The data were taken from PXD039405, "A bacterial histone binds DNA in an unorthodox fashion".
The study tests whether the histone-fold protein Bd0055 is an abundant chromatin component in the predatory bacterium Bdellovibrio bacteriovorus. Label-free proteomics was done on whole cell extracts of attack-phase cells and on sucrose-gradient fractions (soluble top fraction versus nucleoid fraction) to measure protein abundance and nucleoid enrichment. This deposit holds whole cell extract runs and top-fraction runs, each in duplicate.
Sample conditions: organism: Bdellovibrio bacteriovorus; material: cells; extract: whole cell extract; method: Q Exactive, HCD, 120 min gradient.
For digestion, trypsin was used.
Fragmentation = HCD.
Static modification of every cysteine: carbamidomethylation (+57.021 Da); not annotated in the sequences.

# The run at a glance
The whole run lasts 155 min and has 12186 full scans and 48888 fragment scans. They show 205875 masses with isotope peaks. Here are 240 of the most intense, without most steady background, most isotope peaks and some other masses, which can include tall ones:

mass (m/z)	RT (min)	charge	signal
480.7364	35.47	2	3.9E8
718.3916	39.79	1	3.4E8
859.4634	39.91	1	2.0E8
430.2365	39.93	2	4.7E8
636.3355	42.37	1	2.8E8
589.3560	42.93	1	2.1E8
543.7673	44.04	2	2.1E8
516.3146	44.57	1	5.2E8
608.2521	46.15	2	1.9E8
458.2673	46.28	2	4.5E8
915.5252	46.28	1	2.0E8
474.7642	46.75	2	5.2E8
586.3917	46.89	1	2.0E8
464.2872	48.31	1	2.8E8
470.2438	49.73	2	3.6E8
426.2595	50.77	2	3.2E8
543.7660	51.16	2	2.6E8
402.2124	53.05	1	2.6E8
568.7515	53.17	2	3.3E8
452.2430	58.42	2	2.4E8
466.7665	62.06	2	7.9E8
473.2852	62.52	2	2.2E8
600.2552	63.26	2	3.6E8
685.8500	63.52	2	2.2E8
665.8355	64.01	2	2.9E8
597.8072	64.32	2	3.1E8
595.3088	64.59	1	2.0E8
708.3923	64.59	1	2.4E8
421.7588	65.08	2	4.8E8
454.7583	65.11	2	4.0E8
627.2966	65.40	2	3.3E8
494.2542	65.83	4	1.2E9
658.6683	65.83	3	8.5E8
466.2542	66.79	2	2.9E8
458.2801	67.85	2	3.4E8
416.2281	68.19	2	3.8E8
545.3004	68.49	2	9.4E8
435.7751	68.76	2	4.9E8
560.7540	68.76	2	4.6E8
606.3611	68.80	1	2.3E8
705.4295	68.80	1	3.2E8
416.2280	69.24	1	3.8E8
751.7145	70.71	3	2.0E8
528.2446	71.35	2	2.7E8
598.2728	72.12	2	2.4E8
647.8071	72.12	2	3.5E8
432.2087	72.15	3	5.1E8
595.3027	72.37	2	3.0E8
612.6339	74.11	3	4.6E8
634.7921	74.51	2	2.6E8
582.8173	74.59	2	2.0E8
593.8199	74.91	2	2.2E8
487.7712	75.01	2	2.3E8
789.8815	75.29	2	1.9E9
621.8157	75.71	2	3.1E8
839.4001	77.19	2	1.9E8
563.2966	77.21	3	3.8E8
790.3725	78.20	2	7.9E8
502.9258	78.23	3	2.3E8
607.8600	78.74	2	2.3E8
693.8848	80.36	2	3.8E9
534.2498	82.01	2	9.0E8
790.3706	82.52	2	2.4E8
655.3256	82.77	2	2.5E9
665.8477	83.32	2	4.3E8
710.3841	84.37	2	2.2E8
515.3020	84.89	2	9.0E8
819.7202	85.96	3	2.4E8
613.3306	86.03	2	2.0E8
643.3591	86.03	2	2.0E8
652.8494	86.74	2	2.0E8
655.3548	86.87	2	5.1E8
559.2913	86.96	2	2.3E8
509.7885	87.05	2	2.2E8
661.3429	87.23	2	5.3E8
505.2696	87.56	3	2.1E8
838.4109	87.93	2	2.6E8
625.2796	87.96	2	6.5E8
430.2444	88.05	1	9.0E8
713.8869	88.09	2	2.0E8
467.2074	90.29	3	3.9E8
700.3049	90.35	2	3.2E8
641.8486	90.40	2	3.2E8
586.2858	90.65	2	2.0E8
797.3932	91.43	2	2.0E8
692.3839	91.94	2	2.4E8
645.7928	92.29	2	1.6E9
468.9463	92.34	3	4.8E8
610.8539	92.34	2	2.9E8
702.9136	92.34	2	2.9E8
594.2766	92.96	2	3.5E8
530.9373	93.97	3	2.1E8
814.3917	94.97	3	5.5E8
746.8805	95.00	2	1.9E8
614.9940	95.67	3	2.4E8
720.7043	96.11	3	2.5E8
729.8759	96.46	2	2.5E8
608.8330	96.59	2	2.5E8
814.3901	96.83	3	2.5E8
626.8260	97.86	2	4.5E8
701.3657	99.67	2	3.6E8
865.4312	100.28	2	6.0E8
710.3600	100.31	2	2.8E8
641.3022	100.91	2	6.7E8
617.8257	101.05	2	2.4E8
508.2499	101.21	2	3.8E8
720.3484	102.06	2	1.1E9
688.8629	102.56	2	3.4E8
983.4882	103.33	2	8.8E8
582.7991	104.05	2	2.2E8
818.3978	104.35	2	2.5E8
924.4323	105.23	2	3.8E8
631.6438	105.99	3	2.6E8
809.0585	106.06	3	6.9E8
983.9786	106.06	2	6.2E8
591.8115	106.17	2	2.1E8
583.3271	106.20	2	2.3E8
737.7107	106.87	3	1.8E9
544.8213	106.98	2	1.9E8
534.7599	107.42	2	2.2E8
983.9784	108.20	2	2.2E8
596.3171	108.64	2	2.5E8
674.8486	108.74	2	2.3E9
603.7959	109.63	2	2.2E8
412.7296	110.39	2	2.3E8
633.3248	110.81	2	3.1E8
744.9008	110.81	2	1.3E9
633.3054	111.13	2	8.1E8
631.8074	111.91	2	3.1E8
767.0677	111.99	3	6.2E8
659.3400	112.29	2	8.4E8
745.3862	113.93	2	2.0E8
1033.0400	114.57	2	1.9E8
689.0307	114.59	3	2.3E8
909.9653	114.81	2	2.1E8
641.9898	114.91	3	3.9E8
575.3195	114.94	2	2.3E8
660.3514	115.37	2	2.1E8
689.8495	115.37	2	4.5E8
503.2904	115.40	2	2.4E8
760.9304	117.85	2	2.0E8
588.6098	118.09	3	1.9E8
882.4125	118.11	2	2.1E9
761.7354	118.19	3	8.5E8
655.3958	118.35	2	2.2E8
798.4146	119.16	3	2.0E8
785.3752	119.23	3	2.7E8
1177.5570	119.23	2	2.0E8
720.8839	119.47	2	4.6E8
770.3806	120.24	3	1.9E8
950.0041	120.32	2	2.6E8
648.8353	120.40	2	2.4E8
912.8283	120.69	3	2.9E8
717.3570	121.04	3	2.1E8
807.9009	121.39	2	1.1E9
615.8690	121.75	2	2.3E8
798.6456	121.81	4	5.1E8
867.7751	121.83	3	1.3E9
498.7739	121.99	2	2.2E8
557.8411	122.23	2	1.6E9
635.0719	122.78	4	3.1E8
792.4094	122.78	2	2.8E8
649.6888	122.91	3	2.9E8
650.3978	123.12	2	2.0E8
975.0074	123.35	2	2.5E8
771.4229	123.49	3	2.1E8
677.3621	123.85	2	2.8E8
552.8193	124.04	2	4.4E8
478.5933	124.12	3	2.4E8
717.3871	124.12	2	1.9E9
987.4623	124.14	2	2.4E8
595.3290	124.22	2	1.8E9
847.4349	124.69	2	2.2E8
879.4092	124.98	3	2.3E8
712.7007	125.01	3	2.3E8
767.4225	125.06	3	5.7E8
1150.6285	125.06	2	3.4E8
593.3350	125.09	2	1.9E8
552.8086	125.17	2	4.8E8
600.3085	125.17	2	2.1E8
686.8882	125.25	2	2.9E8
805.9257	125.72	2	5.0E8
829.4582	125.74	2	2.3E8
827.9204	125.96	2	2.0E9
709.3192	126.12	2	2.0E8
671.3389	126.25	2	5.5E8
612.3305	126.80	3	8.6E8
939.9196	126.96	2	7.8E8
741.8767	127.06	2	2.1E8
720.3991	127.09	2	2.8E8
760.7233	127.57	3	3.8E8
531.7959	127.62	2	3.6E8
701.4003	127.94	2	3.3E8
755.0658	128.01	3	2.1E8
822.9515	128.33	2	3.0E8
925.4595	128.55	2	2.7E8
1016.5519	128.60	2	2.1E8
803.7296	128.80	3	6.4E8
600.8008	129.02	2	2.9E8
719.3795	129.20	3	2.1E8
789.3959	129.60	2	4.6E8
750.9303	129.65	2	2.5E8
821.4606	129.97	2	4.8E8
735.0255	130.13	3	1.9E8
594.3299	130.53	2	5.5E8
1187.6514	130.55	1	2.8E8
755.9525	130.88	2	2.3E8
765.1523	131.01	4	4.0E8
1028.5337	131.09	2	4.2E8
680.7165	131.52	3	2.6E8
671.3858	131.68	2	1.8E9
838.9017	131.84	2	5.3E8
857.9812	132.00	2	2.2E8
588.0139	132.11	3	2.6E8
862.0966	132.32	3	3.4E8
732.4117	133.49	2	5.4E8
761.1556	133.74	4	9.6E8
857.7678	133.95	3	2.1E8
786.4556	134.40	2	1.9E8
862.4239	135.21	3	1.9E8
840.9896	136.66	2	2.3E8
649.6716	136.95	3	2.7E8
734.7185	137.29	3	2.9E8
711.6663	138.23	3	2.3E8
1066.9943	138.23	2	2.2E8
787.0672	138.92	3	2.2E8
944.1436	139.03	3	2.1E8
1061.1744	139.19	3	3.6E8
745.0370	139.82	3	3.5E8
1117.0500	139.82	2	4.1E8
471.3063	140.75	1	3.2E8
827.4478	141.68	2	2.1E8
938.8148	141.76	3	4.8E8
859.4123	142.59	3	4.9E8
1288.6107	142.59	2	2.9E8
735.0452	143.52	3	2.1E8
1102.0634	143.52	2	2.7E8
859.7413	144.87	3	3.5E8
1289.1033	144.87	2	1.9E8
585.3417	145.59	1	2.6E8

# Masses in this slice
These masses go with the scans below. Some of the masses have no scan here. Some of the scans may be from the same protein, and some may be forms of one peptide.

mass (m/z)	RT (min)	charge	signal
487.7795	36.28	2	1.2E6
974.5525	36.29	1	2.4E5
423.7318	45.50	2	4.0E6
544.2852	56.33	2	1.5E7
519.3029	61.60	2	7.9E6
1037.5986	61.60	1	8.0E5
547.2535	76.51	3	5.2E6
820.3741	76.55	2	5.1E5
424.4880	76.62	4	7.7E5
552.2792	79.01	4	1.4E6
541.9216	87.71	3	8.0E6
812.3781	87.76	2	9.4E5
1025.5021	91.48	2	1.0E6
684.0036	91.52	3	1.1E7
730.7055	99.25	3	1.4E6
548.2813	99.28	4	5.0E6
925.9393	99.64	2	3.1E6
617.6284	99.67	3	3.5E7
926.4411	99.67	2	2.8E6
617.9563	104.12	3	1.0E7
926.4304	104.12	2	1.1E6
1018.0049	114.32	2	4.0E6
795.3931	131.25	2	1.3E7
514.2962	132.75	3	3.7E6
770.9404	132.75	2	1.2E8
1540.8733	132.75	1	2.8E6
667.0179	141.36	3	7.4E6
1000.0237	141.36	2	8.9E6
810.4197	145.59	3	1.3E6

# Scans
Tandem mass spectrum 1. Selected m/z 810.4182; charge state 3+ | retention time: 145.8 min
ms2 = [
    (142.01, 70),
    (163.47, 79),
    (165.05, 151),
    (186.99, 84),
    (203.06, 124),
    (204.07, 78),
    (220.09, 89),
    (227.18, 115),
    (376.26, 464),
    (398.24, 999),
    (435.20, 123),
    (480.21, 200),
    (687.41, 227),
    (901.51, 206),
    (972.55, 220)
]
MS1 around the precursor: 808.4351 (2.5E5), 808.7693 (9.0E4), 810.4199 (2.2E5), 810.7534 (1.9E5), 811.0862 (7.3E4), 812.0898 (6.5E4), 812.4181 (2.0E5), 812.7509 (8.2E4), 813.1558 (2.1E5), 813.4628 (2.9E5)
Peak assignments:
227.18,b(2)
687.41,y(6)
901.51,y(8)
972.55,y(9)
Possible peptides:
  LLVEYGFNYDELADVLTNALR as its M+1 isotope - uncertain, 60%
Source protein: Motility protein A (motA, Q6MIX4), if the peptide is right

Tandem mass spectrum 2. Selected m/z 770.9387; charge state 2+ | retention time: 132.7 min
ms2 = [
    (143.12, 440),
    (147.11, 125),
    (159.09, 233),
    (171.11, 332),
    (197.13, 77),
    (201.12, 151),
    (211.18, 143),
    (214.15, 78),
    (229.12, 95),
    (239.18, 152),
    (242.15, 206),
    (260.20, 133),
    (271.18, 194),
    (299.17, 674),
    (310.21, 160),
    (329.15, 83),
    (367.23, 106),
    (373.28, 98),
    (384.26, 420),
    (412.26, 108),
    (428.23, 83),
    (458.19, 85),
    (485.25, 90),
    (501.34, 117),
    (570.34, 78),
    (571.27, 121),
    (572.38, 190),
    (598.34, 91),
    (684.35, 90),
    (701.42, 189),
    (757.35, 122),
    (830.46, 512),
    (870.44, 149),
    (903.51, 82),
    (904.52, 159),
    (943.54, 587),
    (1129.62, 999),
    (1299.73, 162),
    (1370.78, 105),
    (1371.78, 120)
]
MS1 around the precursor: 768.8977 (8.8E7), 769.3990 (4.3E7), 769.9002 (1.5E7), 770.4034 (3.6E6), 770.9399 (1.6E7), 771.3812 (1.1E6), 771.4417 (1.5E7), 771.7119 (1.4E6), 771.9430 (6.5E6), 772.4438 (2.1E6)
Peak assignments:
143.12,a(2)
147.11,y(1)
159.09,immonium W
171.11,b(2)
214.15,a(3)
242.15,b(3)
260.20,y(2)
271.18,a(4)
299.17,b(4)
329.15,internal-EAQ
373.28,y(3)
384.26,a(5)
412.26,b(5)
428.23,internal-AGIW
458.19,internal-EEAQ
501.34,y(4)
570.34,a(6)
572.38,y(5)
598.34,b(6)
701.42,y(6)
830.46,y(7)
943.54,y(8)
1129.62,y(9)
1299.73,y(11)
1370.78,y(12)
1371.78,y(12)+i
Possible peptides:
  GIAGIWLEEAQILK - secure, 99%
Source protein: Iron ABC transporter (Bd1610, Q6MML7)

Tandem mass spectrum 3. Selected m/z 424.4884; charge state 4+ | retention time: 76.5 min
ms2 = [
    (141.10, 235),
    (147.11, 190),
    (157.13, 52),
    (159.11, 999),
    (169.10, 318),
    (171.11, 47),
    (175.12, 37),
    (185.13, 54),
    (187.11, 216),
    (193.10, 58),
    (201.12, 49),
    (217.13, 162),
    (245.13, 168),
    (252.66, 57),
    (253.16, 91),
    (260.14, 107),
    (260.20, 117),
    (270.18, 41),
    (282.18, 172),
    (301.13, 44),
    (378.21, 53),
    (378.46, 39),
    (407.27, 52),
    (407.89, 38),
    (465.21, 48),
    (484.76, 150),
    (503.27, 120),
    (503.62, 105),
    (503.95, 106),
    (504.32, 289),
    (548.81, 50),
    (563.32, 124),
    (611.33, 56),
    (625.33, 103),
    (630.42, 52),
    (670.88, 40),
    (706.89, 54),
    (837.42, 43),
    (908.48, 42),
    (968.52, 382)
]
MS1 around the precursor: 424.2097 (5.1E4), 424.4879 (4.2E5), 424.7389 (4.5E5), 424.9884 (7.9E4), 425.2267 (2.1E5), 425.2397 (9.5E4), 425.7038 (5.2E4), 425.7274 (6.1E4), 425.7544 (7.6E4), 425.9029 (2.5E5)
Peak assignments:
147.11,y(1)
157.13,internal-AL-CO
159.11,a(2)
169.10,b(2)-H2O
185.13,internal-AL
187.11,b(2)
217.13,internal-PF-CO
245.13,internal-PF
252.66,y(4)²⁺
260.14,internal-MK
260.20,y(2)
282.18,internal-PAL
407.27,y(3)
465.21,internal-PETH
484.76,y(8)²⁺
503.62,y(13)³⁺
503.95,y(13)³⁺+i
504.32,y(4)
548.81,y(9)²⁺
670.88,y(11)²⁺
968.52,y(8)
Possible peptides:
  SVPALMKPETHPFIK - secure, 99%
Source protein: Motility protein A (motA, Q6MIX4)

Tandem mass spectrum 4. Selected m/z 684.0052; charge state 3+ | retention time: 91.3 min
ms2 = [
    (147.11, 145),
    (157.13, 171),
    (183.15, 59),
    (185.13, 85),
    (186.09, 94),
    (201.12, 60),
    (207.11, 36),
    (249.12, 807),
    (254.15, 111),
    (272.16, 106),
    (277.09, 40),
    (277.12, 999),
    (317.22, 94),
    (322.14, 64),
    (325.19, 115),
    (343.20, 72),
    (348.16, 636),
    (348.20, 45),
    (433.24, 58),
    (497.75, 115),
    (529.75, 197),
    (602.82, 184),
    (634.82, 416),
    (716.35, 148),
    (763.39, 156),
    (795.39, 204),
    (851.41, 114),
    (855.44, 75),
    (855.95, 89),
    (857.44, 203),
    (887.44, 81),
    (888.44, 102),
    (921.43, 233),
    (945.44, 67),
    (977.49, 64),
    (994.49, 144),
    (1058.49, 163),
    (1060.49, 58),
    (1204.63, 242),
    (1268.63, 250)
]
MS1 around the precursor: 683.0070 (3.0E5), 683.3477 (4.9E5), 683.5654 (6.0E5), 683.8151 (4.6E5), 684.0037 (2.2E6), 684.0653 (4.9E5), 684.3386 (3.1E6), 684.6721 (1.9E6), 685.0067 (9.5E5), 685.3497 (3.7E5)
Peak assignments:
147.11,y(1)
157.13,internal-AI-CO
185.13,internal-AI
201.12,internal-IS
249.12,a(2)
254.15,internal-AIS-H2O
272.16,internal-AIS
277.09,internal-M[+15.9949]E
277.12,b(2)
317.22,y(3)
322.14,internal-SAY
343.20,internal-AISA
348.16,b(3)
497.75,y(10)-CH4SO²⁺
529.75,y(10)²⁺
602.82,y(12)-CH4SO²⁺
634.82,y(12)²⁺
716.35,y(13)²⁺
763.39,y(15)-CH4SO²⁺
795.39,y(15)²⁺
855.44,y(17)-CH4SO²⁺
855.95,y(17)-CH4SO²⁺+i
857.44,y(9)-CH4SO
887.44,y(17)²⁺
921.43,y(9)
994.49,y(10)-CH4SO
1058.49,y(10)
1204.63,y(12)-CH4SO
1268.63,y(12)
Possible peptides:
  FEAISAYPIHGM[+15.9949]EEAAGIK - secure, 99%
Source protein: Iron ABC transporter (Bd1610, Q6MML7)

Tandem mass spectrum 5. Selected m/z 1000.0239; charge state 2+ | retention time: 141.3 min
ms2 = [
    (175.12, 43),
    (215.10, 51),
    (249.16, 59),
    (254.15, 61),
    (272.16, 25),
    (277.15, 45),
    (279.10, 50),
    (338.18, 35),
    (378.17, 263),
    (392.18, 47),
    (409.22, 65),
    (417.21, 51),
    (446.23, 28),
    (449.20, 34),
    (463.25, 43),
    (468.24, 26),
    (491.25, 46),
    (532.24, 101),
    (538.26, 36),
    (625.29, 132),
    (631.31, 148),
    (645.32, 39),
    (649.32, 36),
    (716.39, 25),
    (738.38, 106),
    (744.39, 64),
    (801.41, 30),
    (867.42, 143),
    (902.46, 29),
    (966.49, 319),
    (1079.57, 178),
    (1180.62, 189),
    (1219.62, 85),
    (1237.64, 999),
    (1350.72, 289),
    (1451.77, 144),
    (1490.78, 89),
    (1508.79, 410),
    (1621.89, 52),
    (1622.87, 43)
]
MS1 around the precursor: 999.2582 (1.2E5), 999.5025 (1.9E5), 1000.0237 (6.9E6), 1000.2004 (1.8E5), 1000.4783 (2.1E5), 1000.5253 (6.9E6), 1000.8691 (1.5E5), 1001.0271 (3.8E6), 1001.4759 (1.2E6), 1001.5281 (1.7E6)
Peak assignments:
175.12,y(1)
215.10,b(2)
249.16,internal-YL-CO
254.15,internal-LGT-H2O
272.16,internal-LGT
277.15,internal-YL
279.10,internal-DY
338.18,y(2)
378.17,b(3)
392.18,internal-DYL
409.22,y(3)
449.20,internal-DYLG
463.25,a(4)
491.25,b(4)
538.26,y(4)
625.29,y(5)
631.31,b(6)-H2O
649.32,b(6)
738.38,y(6)
744.39,b(7)-H2O
801.41,b(8)-H2O
867.42,y(7)
902.46,b(9)-H2O
966.49,y(8)
1079.57,y(9)
1180.62,y(10)
1219.62,y(11)-H2O
1237.64,y(11)
1350.72,y(12)
1451.77,y(13)
1490.78,y(14)-H2O
1508.79,y(14)
Possible peptides:
  VDYLGTIGTIVEISEAYR - secure, 99%
Source protein: Motility protein A (motA, Q6MIX4)

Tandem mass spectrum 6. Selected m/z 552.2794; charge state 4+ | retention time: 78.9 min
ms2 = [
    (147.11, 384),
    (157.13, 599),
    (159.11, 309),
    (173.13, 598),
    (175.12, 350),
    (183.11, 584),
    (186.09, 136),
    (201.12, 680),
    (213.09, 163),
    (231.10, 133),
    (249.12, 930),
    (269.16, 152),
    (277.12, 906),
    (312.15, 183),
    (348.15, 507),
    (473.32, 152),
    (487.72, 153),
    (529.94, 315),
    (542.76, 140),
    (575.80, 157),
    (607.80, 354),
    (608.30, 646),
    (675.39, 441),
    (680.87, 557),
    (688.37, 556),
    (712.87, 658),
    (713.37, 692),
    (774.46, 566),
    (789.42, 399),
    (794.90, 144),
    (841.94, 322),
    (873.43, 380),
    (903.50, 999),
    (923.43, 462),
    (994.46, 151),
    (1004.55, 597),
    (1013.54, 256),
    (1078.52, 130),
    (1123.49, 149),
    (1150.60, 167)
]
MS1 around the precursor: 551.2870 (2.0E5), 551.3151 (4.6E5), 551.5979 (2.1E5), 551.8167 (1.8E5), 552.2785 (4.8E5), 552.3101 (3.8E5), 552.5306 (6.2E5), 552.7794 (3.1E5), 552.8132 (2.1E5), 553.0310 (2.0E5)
Relative to scan 4, this peptide measures about 156.09 Da heavier. Recurring here: scan 4's b(2) and b(3). Shifted by that mass, divided by the ion's charge: that scan's y(3) to 473.32 (y(4) here), y(10)²⁺ to 607.80 (y(11)²⁺ here), y(12)²⁺ to 712.87 (y(13)²⁺ here), y(15)²⁺ to 873.43 (y(16)²⁺ here).
Peak assignments:
175.12,y(1)
249.12,a(2)
277.12,b(2)
348.15,b(3)
473.32,y(4)
529.94,y(14)³⁺
575.80,y(11)-CH4SO²⁺
607.80,y(11)²⁺
680.87,y(13)-CH4SO²⁺
712.87,y(13)²⁺
713.37,y(13)²⁺+i
873.43,y(16)²⁺
1013.54,y(10)-CH4SO
1150.60,y(11)-CH4SO
Possible peptides:
  FEAISAYPIHGM[+15.9949]EEAAGIKR - probable, 90%
Source protein: Iron ABC transporter (Bd1610, Q6MML7)

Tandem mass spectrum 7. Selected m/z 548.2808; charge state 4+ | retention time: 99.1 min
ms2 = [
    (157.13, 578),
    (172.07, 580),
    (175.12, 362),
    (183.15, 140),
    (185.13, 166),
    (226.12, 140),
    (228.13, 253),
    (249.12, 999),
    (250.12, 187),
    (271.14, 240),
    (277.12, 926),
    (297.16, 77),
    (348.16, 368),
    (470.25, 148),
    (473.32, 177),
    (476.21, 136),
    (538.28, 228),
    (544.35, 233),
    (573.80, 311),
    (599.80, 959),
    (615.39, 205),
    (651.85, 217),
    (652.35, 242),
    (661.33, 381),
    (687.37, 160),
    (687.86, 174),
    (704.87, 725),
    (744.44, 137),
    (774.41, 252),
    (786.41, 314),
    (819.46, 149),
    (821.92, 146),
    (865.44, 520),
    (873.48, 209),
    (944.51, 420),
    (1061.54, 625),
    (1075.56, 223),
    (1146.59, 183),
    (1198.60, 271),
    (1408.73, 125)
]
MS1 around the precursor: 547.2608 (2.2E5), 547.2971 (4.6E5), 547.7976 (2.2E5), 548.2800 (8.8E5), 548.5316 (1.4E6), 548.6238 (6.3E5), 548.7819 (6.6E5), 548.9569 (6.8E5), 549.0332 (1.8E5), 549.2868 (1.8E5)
Against scan 6, this peptide measures about 15.99 Da lighter. Shared peaks include scan 6's b(2), b(3), y(1) and y(4). Shifted by that mass, divided by the ion's charge: that scan's y(11)²⁺ to 599.80, y(13)²⁺ to 704.87, y(16)²⁺ to 865.44.
Peak assignments:
157.13,internal-AI-CO
175.12,y(1)
185.13,internal-AI
249.12,a(2)
277.12,b(2)
348.16,b(3)
470.25,y(13)³⁺
473.32,y(4)
544.35,y(5)
599.80,y(11)²⁺
615.39,y(6)
704.87,y(13)²⁺
744.44,y(7)
786.41,y(14)²⁺
821.92,y(15)²⁺
865.44,y(16)²⁺
873.48,y(8)
1061.54,y(10)
1198.60,y(11)
1408.73,y(13)
Possible peptides:
  FEAISAYPIHGMEEAAGIKR - secure, 99%
Source protein: Iron ABC transporter (Bd1610, Q6MML7)

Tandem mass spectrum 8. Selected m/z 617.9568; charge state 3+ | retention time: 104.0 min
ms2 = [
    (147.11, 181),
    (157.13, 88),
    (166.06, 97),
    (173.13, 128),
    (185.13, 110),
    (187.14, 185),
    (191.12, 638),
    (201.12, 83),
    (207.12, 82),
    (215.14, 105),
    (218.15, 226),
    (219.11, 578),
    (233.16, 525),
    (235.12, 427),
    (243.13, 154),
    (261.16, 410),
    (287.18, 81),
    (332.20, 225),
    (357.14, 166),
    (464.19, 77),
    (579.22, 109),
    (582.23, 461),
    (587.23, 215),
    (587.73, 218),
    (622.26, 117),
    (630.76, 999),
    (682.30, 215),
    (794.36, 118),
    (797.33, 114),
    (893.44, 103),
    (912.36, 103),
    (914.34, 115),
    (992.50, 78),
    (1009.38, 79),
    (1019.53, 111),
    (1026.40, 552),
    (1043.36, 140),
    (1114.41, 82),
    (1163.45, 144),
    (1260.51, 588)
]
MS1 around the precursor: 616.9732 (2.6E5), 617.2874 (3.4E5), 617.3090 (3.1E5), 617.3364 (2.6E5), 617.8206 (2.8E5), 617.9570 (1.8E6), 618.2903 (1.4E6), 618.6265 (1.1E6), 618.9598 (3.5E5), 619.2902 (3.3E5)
Peak assignments:
147.11,y(1)
157.13,internal-AI-CO
185.13,internal-AI
191.12,a(2)
201.12,y(2)-NH3
207.12,internal-PH-CO
218.15,y(2)
219.11,b(2)
233.16,internal-IF-CO
235.12,internal-PH
261.16,internal-IF
332.20,b(3)
464.19,internal-PHND
579.22,internal-PHNDN[+0.9840]
582.23,y(10)²⁺
630.76,y(11)²⁺
682.30,y(6)
797.33,y(7)
912.36,y(8)
1009.38,y(9)-NH3
1026.40,y(9)
1163.45,y(10)
1260.51,y(11)
Possible peptides:
  FAIFIPHNDN[+0.9840]GYDEAK - secure, 99%
Source protein: Iron ABC transporter (Bd1610, Q6MML7)

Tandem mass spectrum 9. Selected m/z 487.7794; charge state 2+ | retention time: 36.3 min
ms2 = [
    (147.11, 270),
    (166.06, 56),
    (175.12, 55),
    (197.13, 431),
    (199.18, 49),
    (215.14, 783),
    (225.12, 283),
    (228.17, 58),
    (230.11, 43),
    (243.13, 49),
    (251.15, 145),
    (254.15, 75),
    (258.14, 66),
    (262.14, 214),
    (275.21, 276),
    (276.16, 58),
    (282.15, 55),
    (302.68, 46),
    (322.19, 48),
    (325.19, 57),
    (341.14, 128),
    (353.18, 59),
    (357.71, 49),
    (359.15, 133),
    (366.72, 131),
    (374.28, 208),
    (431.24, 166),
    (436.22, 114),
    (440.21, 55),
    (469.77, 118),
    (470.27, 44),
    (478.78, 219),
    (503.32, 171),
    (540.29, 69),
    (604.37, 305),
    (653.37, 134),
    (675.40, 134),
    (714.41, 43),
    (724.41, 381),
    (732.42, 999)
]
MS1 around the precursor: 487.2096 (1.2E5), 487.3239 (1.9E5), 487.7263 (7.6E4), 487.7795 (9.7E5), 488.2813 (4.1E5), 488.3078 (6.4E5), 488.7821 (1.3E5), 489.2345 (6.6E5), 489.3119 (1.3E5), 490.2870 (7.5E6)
Peak assignments:
147.11,y(1)
215.14,a(2)
225.12,b(2)-H2O
228.17,internal-VK
230.11,internal-GAT
243.13,b(2)
275.21,y(2)
282.15,b(3)-H2O
302.68,y(5)²⁺
353.18,b(4)-H2O
357.71,y(7)-H2O²⁺
359.15,internal-GATE
366.72,y(7)²⁺
374.28,y(3)
478.78,p-H2O²⁺
503.32,y(4)
604.37,y(5)
675.40,y(6)
714.41,y(7)-H2O
732.42,y(7)
Possible peptides:
  ELGATEVKK - secure, 99%
Source protein: Iron ABC transporter (Bd1610, Q6MML7)

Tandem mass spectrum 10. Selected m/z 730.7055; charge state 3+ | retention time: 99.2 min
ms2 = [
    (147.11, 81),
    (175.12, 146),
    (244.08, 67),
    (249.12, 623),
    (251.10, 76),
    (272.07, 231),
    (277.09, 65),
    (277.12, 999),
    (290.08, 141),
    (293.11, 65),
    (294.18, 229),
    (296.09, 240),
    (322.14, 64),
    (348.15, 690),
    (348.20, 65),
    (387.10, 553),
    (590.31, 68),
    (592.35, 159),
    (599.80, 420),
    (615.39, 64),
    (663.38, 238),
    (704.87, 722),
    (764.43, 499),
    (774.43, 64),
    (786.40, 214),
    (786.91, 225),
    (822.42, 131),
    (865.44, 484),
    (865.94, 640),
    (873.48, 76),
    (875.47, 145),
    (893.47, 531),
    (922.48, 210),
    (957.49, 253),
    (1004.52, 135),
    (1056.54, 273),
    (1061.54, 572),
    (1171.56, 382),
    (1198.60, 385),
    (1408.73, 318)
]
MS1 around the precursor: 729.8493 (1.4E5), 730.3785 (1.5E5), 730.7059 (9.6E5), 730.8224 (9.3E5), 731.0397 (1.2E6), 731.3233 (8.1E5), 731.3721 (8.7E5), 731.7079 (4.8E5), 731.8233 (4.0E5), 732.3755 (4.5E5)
Same neutral mass as scan 7, at another charge and at about the same time. Shared peaks include that scan's y(8), y(10), y(11), y(11)²⁺, y(13), y(13)²⁺, y(14)²⁺ and y(16)²⁺.
Peak assignments:
175.12,y(1)
249.12,a(2)
277.12,b(2)
322.14,internal-SAY
348.15,b(3)
599.80,y(11)²⁺
615.39,y(6)
704.87,y(13)²⁺
786.40,y(14)²⁺
786.91,y(14)²⁺+i
865.44,y(16)²⁺
865.94,y(16)²⁺+i
873.48,y(8)
957.49,y(18)²⁺
1004.52,y(9)
1061.54,y(10)
1198.60,y(11)
1408.73,y(13)
Possible peptides:
  FEAISAYPIHGMEEAAGIKR - secure, 99%
Source protein: Iron ABC transporter (Bd1610, Q6MML7)

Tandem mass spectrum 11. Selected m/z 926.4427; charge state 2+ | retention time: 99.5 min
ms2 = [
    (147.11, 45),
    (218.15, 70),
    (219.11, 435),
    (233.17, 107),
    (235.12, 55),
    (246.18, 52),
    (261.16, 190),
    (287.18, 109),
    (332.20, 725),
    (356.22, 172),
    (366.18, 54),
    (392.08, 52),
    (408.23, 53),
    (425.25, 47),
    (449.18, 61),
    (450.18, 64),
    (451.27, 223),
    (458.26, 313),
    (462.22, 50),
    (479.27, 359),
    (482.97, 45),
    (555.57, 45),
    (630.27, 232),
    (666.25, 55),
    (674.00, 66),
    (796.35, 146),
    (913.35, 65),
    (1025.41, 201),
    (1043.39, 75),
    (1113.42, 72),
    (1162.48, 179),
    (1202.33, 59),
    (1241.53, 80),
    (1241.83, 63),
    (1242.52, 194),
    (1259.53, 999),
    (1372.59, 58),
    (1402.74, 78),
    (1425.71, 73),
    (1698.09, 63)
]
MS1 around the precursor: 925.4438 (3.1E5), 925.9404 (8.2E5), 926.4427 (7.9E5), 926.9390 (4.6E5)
Peak assignments:
147.11,y(1)
218.15,y(2)
219.11,b(2)
233.17,internal-IF-CO
235.12,internal-PH
261.16,internal-IF
332.20,b(3)
451.27,a(4)
462.22,y(4)
479.27,b(4)
630.27,y(11)²⁺
796.35,y(7)
1025.41,y(9)
1162.48,y(10)
1241.53,y(11)-H2O
1242.52,y(11)-NH3
1259.53,y(11)
1372.59,y(12)
Possible peptides:
  FAIFIPHNDNGYDEAK as its M+1 isotope - secure, 99%
Source protein: Iron ABC transporter (Bd1610, Q6MML7)

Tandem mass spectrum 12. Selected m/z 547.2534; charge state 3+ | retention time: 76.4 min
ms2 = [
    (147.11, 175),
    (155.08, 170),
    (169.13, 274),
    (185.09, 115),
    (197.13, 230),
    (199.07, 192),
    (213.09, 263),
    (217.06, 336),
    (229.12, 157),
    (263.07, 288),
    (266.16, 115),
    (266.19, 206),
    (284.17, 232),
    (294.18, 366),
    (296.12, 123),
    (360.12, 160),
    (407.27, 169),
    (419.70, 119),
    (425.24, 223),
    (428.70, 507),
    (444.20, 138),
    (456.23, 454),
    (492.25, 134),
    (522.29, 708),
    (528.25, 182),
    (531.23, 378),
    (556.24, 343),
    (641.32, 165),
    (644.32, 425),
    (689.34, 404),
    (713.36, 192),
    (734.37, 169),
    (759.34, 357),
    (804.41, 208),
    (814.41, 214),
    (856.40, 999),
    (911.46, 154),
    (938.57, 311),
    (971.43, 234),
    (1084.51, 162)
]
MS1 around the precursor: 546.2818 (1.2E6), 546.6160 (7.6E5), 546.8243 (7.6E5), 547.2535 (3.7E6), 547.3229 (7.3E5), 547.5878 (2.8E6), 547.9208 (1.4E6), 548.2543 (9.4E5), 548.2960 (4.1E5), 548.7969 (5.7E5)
Peak assignments:
147.11,y(1)
169.13,internal-PV-CO
185.09,internal-DP-CO
197.13,internal-PV
199.07,b(2)-CH4SO
213.09,internal-DP
229.12,internal-ID
263.07,b(2)
266.16,y(2)-H2O
284.17,y(2)
294.18,internal-PPV
296.12,b(3)-CH4SO
360.12,b(3)
407.27,internal-PPVI
419.70,y(7)-H2O²⁺
425.24,internal-PVID
428.70,y(7)²⁺
444.20,y(3)
492.25,b(5)-CH4SO
522.29,internal-PPVID
528.25,a(5)
531.23,y(4)
556.24,b(5)
644.32,y(5)
689.34,y(12)²⁺
759.34,y(6)
856.40,y(7)
971.43,y(8)
1084.51,y(9)
Possible peptides:
  M[+15.9949]DPPVIDPDLSCHK - secure, 99%
Source protein: Iron ABC transporter (Bd1610, Q6MML7)

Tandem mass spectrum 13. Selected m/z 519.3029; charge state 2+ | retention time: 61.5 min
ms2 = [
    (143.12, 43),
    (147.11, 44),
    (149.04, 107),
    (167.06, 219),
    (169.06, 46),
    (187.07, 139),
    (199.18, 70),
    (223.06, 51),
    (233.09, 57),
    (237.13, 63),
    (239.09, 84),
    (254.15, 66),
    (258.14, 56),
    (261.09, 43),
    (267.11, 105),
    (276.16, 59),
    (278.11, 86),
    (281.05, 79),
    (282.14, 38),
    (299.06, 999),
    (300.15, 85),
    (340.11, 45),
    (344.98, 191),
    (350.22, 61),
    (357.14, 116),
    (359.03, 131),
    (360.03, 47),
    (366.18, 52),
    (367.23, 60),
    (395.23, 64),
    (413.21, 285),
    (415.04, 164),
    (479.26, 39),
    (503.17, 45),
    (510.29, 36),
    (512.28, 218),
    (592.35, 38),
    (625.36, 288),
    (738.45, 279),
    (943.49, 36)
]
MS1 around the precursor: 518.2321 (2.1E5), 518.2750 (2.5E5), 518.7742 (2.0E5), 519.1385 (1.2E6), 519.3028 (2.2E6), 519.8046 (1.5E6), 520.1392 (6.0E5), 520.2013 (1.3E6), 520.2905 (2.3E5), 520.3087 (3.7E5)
Peak assignments:
147.11,y(1)
169.06,b(2)-H2O
187.07,b(2)
258.14,y(2)-H2O
276.16,y(2)
282.14,b(3)-H2O
300.15,b(3)
350.22,internal-LVH
366.18,internal-VHE
413.21,y(3)
510.29,p-H2O²⁺
512.28,y(4)
625.36,y(5)
738.45,y(6)
Possible peptides:
  EGILLVHEK - secure, 99%
Source protein: Motility protein A (motA, Q6MIX4)

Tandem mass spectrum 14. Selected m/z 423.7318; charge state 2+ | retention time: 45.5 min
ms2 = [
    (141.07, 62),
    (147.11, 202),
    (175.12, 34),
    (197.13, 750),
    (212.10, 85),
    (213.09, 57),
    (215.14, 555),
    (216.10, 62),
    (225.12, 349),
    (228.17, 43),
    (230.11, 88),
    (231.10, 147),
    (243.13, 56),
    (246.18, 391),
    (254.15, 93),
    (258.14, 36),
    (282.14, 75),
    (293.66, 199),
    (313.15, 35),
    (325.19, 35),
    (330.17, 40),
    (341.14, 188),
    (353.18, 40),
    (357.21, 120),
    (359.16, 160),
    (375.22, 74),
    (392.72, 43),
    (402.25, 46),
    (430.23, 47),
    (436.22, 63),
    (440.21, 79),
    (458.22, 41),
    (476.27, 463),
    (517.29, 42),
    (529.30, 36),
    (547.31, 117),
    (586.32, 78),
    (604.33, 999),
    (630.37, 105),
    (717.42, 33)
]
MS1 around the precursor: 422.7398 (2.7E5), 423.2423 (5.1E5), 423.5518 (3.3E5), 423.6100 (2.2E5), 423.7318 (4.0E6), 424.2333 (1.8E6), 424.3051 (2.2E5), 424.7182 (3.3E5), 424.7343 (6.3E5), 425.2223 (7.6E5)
Relative to scan 9, this peptide measures about 128.10 Da lighter. Recurring here: scan 9's b(2) and y(1). Moved by the same mass: that scan's y(3) to 246.18 (y(2) here), y(4) to 375.22 (y(3) here), y(5) to 476.27 (y(4) here), y(6) to 547.31 (y(5) here), y(7) to 604.33 (y(6) here).
Peak assignments:
147.11,y(1)
212.10,internal-GAT-H2O
213.09,internal-TE-H2O
215.14,a(2)
225.12,b(2)-H2O
228.17,y(2)-H2O
230.11,internal-GAT
231.10,internal-TE
243.13,b(2)
246.18,y(2)
282.14,b(3)-H2O
293.66,y(6)-H2O²⁺
330.17,internal-TEV
353.18,b(4)-H2O
357.21,y(3)-H2O
359.16,internal-GATE
375.22,y(3)
476.27,y(4)
529.30,y(5)-H2O
547.31,y(5)
586.32,y(6)-H2O
604.33,y(6)
717.42,y(7)
Possible peptides:
  ELGATEVK - secure, 99%
Source protein: Iron ABC transporter (Bd1610, Q6MML7)

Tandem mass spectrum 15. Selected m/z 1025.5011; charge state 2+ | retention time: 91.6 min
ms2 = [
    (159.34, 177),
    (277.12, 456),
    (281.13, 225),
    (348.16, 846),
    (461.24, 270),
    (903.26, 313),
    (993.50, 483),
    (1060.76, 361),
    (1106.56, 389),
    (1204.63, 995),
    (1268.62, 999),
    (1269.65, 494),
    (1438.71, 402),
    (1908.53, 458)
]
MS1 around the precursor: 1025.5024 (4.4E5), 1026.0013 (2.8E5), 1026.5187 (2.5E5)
The same neutral mass as scan 4, in a different charge state and at about the same time. Shared peaks include scan 4's b(2), b(3) and y(12).
Peak assignments:
277.12,b(2)
348.16,b(3)
461.24,b(4)
993.50,p-CH4SO²⁺
1204.63,y(12)-CH4SO
1268.62,y(12)
Possible peptides:
  FEAISAYPIHGM[+15.9949]EEAAGIK - uncertain, 60%
Source protein: Iron ABC transporter (Bd1610, Q6MML7), if the peptide is right

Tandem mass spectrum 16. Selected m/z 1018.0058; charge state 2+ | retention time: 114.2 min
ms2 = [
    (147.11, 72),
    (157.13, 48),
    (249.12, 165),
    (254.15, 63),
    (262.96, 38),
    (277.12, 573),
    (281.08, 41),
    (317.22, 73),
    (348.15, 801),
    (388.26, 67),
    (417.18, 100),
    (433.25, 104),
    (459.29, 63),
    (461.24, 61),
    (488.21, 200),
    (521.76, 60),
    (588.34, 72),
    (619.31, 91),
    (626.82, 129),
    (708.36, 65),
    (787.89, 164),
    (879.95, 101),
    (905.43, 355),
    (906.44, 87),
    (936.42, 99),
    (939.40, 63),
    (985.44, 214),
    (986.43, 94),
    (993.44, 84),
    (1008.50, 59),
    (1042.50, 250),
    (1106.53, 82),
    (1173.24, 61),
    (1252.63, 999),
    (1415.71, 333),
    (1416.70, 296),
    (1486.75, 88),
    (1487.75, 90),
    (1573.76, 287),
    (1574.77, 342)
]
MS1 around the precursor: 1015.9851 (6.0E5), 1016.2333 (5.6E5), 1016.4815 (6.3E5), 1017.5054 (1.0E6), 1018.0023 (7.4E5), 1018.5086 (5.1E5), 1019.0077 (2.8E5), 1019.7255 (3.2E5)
Peak assignments:
147.11,y(1)
249.12,a(2)
277.12,b(2)
317.22,y(3)
348.15,b(3)
388.26,y(4)
433.25,a(4)
459.29,y(5)
461.24,b(4)
521.76,y(10)²⁺
588.34,y(6)
619.31,b(6)
626.82,y(12)²⁺
708.36,y(13)²⁺
905.43,y(9)
1008.50,p-H2O²⁺
1042.50,y(10)
1252.63,y(12)
1415.71,y(13)
1486.75,y(14)
1487.75,y(14)+i
1573.76,y(15)
1574.77,y(15)+i
Possible peptides:
  FEAISAYPIHGMEEAAGIK as its M+1 isotope - secure, 99%
Source protein: Iron ABC transporter (Bd1610, Q6MML7)

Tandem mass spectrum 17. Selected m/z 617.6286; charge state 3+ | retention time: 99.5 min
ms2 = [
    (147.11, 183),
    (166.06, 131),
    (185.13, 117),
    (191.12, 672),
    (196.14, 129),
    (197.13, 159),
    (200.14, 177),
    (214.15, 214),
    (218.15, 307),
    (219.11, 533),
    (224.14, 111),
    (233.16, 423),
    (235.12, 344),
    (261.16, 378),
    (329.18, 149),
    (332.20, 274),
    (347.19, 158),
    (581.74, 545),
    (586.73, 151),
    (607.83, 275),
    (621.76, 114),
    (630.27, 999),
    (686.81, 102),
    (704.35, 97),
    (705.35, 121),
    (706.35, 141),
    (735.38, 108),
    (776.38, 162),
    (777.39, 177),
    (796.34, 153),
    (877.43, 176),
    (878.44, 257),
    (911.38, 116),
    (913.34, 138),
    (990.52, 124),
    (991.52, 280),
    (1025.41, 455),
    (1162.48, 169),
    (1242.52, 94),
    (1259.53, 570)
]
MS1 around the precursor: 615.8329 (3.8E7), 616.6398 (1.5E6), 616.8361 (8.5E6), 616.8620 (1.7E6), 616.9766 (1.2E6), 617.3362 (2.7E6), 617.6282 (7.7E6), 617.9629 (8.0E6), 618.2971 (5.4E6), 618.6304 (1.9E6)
Compared with scan 8, this peptide measures about 0.98 Da lighter. The peaks in common include that scan's b(2), b(3), y(1) and y(2). Shifted by that mass, divided by the ion's charge: scan 8's y(7) to 796.34, y(8) to 911.38, y(9) to 1025.41, y(10) to 1162.48, y(10)²⁺ to 581.74.
Peak assignments:
147.11,y(1)
185.13,internal-AI
191.12,a(2)
200.14,y(2)-H2O
218.15,y(2)
219.11,b(2)
233.16,internal-IF-CO
235.12,internal-PH
261.16,internal-IF
329.18,y(3)-H2O
332.20,b(3)
347.19,y(3)
581.74,y(10)²⁺
621.76,y(11)-NH3²⁺
630.27,y(11)²⁺
686.81,y(12)²⁺
796.34,y(7)
911.38,y(8)
1025.41,y(9)
1162.48,y(10)
1242.52,y(11)-NH3
1259.53,y(11)
Possible peptides:
  FAIFIPHNDNGYDEAK - secure, 99%
Source protein: Iron ABC transporter (Bd1610, Q6MML7)

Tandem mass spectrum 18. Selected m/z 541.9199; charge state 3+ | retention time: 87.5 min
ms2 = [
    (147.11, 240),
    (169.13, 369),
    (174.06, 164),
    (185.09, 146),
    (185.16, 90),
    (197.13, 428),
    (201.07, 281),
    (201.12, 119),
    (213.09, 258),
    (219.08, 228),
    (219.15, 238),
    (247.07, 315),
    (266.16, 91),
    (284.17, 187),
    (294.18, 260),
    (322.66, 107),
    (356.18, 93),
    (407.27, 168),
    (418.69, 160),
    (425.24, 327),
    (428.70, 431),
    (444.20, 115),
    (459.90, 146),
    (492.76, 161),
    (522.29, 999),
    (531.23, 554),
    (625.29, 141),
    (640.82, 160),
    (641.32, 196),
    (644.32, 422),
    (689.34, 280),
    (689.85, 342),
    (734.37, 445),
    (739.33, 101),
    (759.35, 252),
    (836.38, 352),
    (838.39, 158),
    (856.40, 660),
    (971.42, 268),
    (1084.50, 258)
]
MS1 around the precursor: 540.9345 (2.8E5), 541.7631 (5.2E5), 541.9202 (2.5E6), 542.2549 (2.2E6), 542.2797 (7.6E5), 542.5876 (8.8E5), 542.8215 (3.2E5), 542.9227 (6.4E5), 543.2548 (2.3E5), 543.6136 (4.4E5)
Against scan 12, the neutral mass is about 16.00 Da lighter. Recurring here: scan 12's y(4), y(5), y(6), y(7), y(7)²⁺, y(8), y(9) and y(12)²⁺. Moved by the same mass: scan 12's b(2) to 247.07.
Peak assignments:
147.11,y(1)
169.13,internal-PV-CO
185.09,internal-DP-CO
197.13,internal-PV
201.12,internal-LS
213.09,internal-DP
219.08,a(2)
247.07,b(2)
266.16,y(2)-H2O
284.17,y(2)
294.18,internal-PPV
322.66,y(5)²⁺
407.27,internal-PPVI
425.24,internal-PVID
428.70,y(7)²⁺
444.20,y(3)
459.90,y(12)³⁺
522.29,internal-PPVID
531.23,y(4)
640.82,y(11)²⁺
641.32,y(11)²⁺+i
644.32,y(5)
689.34,y(12)²⁺
689.85,y(12)²⁺+i
739.33,b(13)²⁺
759.35,y(6)
838.39,y(7)-H2O
856.40,y(7)
971.42,y(8)
1084.50,y(9)
Possible peptides:
  MDPPVIDPDLSCHK - secure, 99%
Source protein: Iron ABC transporter (Bd1610, Q6MML7)

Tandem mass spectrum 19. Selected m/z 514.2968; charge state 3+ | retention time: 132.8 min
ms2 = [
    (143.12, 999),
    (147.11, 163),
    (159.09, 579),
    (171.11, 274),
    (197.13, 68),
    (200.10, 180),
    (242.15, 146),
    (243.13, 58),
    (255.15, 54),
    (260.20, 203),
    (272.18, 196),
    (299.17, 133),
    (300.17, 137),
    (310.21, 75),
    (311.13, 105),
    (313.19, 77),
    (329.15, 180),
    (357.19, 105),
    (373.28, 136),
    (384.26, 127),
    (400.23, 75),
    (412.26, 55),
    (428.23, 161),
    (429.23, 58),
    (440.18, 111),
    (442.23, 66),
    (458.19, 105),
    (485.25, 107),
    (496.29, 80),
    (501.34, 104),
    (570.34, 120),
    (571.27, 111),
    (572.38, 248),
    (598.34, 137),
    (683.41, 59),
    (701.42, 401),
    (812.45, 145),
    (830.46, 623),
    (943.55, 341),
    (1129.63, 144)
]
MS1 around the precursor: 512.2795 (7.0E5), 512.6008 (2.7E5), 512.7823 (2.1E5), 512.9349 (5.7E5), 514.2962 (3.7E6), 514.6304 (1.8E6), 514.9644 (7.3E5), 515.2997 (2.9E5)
Same neutral mass as scan 2, in a different charge state and at about the same time. Recurring here: scan 2's y(2), y(3), y(4), y(5), y(6), y(7), y(8) and y(9).
Peak assignments:
143.12,a(2)
147.11,y(1)
159.09,immonium W
171.11,b(2)
200.10,internal-AQ
242.15,b(3)
243.13,internal-LE
260.20,y(2)
272.18,internal-IW-CO
299.17,b(4)
300.17,internal-IW
311.13,internal-EAQ-H2O
313.19,internal-AQI
329.15,internal-EAQ
357.19,internal-GIW
373.28,y(3)
384.26,a(5)
412.26,b(5)
428.23,internal-AGIW
442.23,internal-EAQI
458.19,internal-EEAQ
501.34,y(4)
570.34,a(6)
572.38,y(5)
598.34,b(6)
683.41,y(6)-H2O
701.42,y(6)
812.45,y(7)-H2O
830.46,y(7)
943.55,y(8)
1129.63,y(9)
Possible peptides:
  GIAGIWLEEAQILK - secure, 99%
Source protein: Iron ABC transporter (Bd1610, Q6MML7)

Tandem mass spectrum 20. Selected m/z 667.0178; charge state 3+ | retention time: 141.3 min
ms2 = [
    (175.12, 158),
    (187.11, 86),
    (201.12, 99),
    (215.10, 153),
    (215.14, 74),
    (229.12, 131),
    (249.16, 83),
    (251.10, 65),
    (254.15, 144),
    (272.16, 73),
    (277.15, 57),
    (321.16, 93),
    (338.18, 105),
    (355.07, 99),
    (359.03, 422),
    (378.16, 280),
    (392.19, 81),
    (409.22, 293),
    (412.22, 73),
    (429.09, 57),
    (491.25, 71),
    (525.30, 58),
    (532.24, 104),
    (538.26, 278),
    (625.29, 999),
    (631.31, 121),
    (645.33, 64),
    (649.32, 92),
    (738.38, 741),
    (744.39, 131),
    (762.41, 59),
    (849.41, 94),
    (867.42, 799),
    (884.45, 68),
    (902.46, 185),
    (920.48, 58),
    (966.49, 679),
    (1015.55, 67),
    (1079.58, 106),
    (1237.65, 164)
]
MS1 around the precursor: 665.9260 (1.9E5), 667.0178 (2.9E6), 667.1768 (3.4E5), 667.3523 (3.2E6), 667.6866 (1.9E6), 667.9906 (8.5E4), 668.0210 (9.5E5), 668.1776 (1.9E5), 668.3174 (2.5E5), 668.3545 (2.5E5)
The same neutral mass as scan 5, in a different charge state and at about the same time. Shared peaks include scan 5's y(3), y(4), y(5), y(6), y(7), y(8), y(9) and y(11).
Peak assignments:
175.12,y(1)
187.11,a(2)
201.12,internal-IS
215.10,b(2)
215.14,internal-TI
229.12,internal-VE
249.16,internal-YL-CO
254.15,internal-LGT-H2O
272.16,internal-LGT
277.15,internal-YL
321.16,y(2)-NH3
338.18,y(2)
378.16,b(3)
409.22,y(3)
491.25,b(4)
538.26,y(4)
625.29,y(5)
631.31,b(6)-H2O
649.32,b(6)
738.38,y(6)
744.39,b(7)-H2O
762.41,b(7)
849.41,y(7)-H2O
867.42,y(7)
884.45,y(16)-NH3²⁺
902.46,b(9)-H2O
920.48,b(9)
966.49,y(8)
1015.55,b(10)-H2O
1079.58,y(9)
1237.65,y(11)
Possible peptides:
  VDYLGTIGTIVEISEAYR - secure, 99%
Source protein: Motility protein A (motA, Q6MIX4)

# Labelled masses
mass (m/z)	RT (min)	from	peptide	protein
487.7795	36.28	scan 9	ELGATEVKK	Iron ABC transporter (Q6MML7)
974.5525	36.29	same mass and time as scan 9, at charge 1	ELGATEVKK	Iron ABC transporter (Q6MML7)
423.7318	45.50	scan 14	ELGATEVK	Iron ABC transporter (Q6MML7)
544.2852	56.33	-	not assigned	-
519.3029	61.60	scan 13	EGILLVHEK	motA
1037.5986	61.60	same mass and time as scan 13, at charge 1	EGILLVHEK	motA
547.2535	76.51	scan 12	M[+15.9949]DPPVIDPDLSCHK	Iron ABC transporter (Q6MML7)
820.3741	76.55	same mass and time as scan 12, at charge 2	M[+15.9949]DPPVIDPDLSCHK	Iron ABC transporter (Q6MML7)
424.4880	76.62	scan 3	SVPALMKPETHPFIK	motA
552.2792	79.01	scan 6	FEAISAYPIHGM[+15.9949]EEAAGIKR	Iron ABC transporter (Q6MML7)
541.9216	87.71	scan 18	MDPPVIDPDLSCHK	Iron ABC transporter (Q6MML7)
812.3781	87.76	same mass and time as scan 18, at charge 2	MDPPVIDPDLSCHK	Iron ABC transporter (Q6MML7)
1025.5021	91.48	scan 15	FEAISAYPIHGM[+15.9949]EEAAGIK (uncertain)	Iron ABC transporter (Q6MML7), if the peptide is right
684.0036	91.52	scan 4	FEAISAYPIHGM[+15.9949]EEAAGIK	Iron ABC transporter (Q6MML7)
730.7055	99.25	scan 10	FEAISAYPIHGMEEAAGIKR	Iron ABC transporter (Q6MML7)
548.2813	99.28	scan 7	FEAISAYPIHGMEEAAGIKR	Iron ABC transporter (Q6MML7)
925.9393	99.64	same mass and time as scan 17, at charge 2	FAIFIPHNDNGYDEAK	Iron ABC transporter (Q6MML7)
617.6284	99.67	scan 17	FAIFIPHNDNGYDEAK	Iron ABC transporter (Q6MML7)
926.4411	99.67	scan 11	FAIFIPHNDNGYDEAK as its M+1 isotope	Iron ABC transporter (Q6MML7)
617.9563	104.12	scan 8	FAIFIPHNDN[+0.9840]GYDEAK	Iron ABC transporter (Q6MML7)
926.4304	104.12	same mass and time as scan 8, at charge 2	FAIFIPHNDN[+0.9840]GYDEAK	Iron ABC transporter (Q6MML7)
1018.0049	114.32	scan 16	FEAISAYPIHGMEEAAGIK as its M+1 isotope	Iron ABC transporter (Q6MML7)
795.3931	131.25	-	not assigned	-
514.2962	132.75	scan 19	GIAGIWLEEAQILK	Iron ABC transporter (Q6MML7)
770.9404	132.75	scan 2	GIAGIWLEEAQILK	Iron ABC transporter (Q6MML7)
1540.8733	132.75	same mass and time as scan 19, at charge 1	GIAGIWLEEAQILK	Iron ABC transporter (Q6MML7)
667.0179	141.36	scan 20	VDYLGTIGTIVEISEAYR	motA
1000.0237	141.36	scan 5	VDYLGTIGTIVEISEAYR	motA
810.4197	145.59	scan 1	LLVEYGFNYDELADVLTNALR as its M+1 isotope (uncertain)	motA, if the peptide is right

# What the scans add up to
- Scans 2, 4, 6, 7, 8, 9, 10, 11, 12, 14, 16, 17, 18 and 19: 7 peptides of Iron ABC transporter (Bd1610, Q6MML7). These scans cover residues 8-21, 34-53, 127-156 and 163-171 of its 174 residues. Scan 15 may belong here too.
- Scans 3, 5, 13 and 20: 3 peptides of Motility protein A (motA, Q6MIX4). These scans cover residues 97-114, 119-133 and 251-259 of its 293 residues. Scan 1 may belong here too.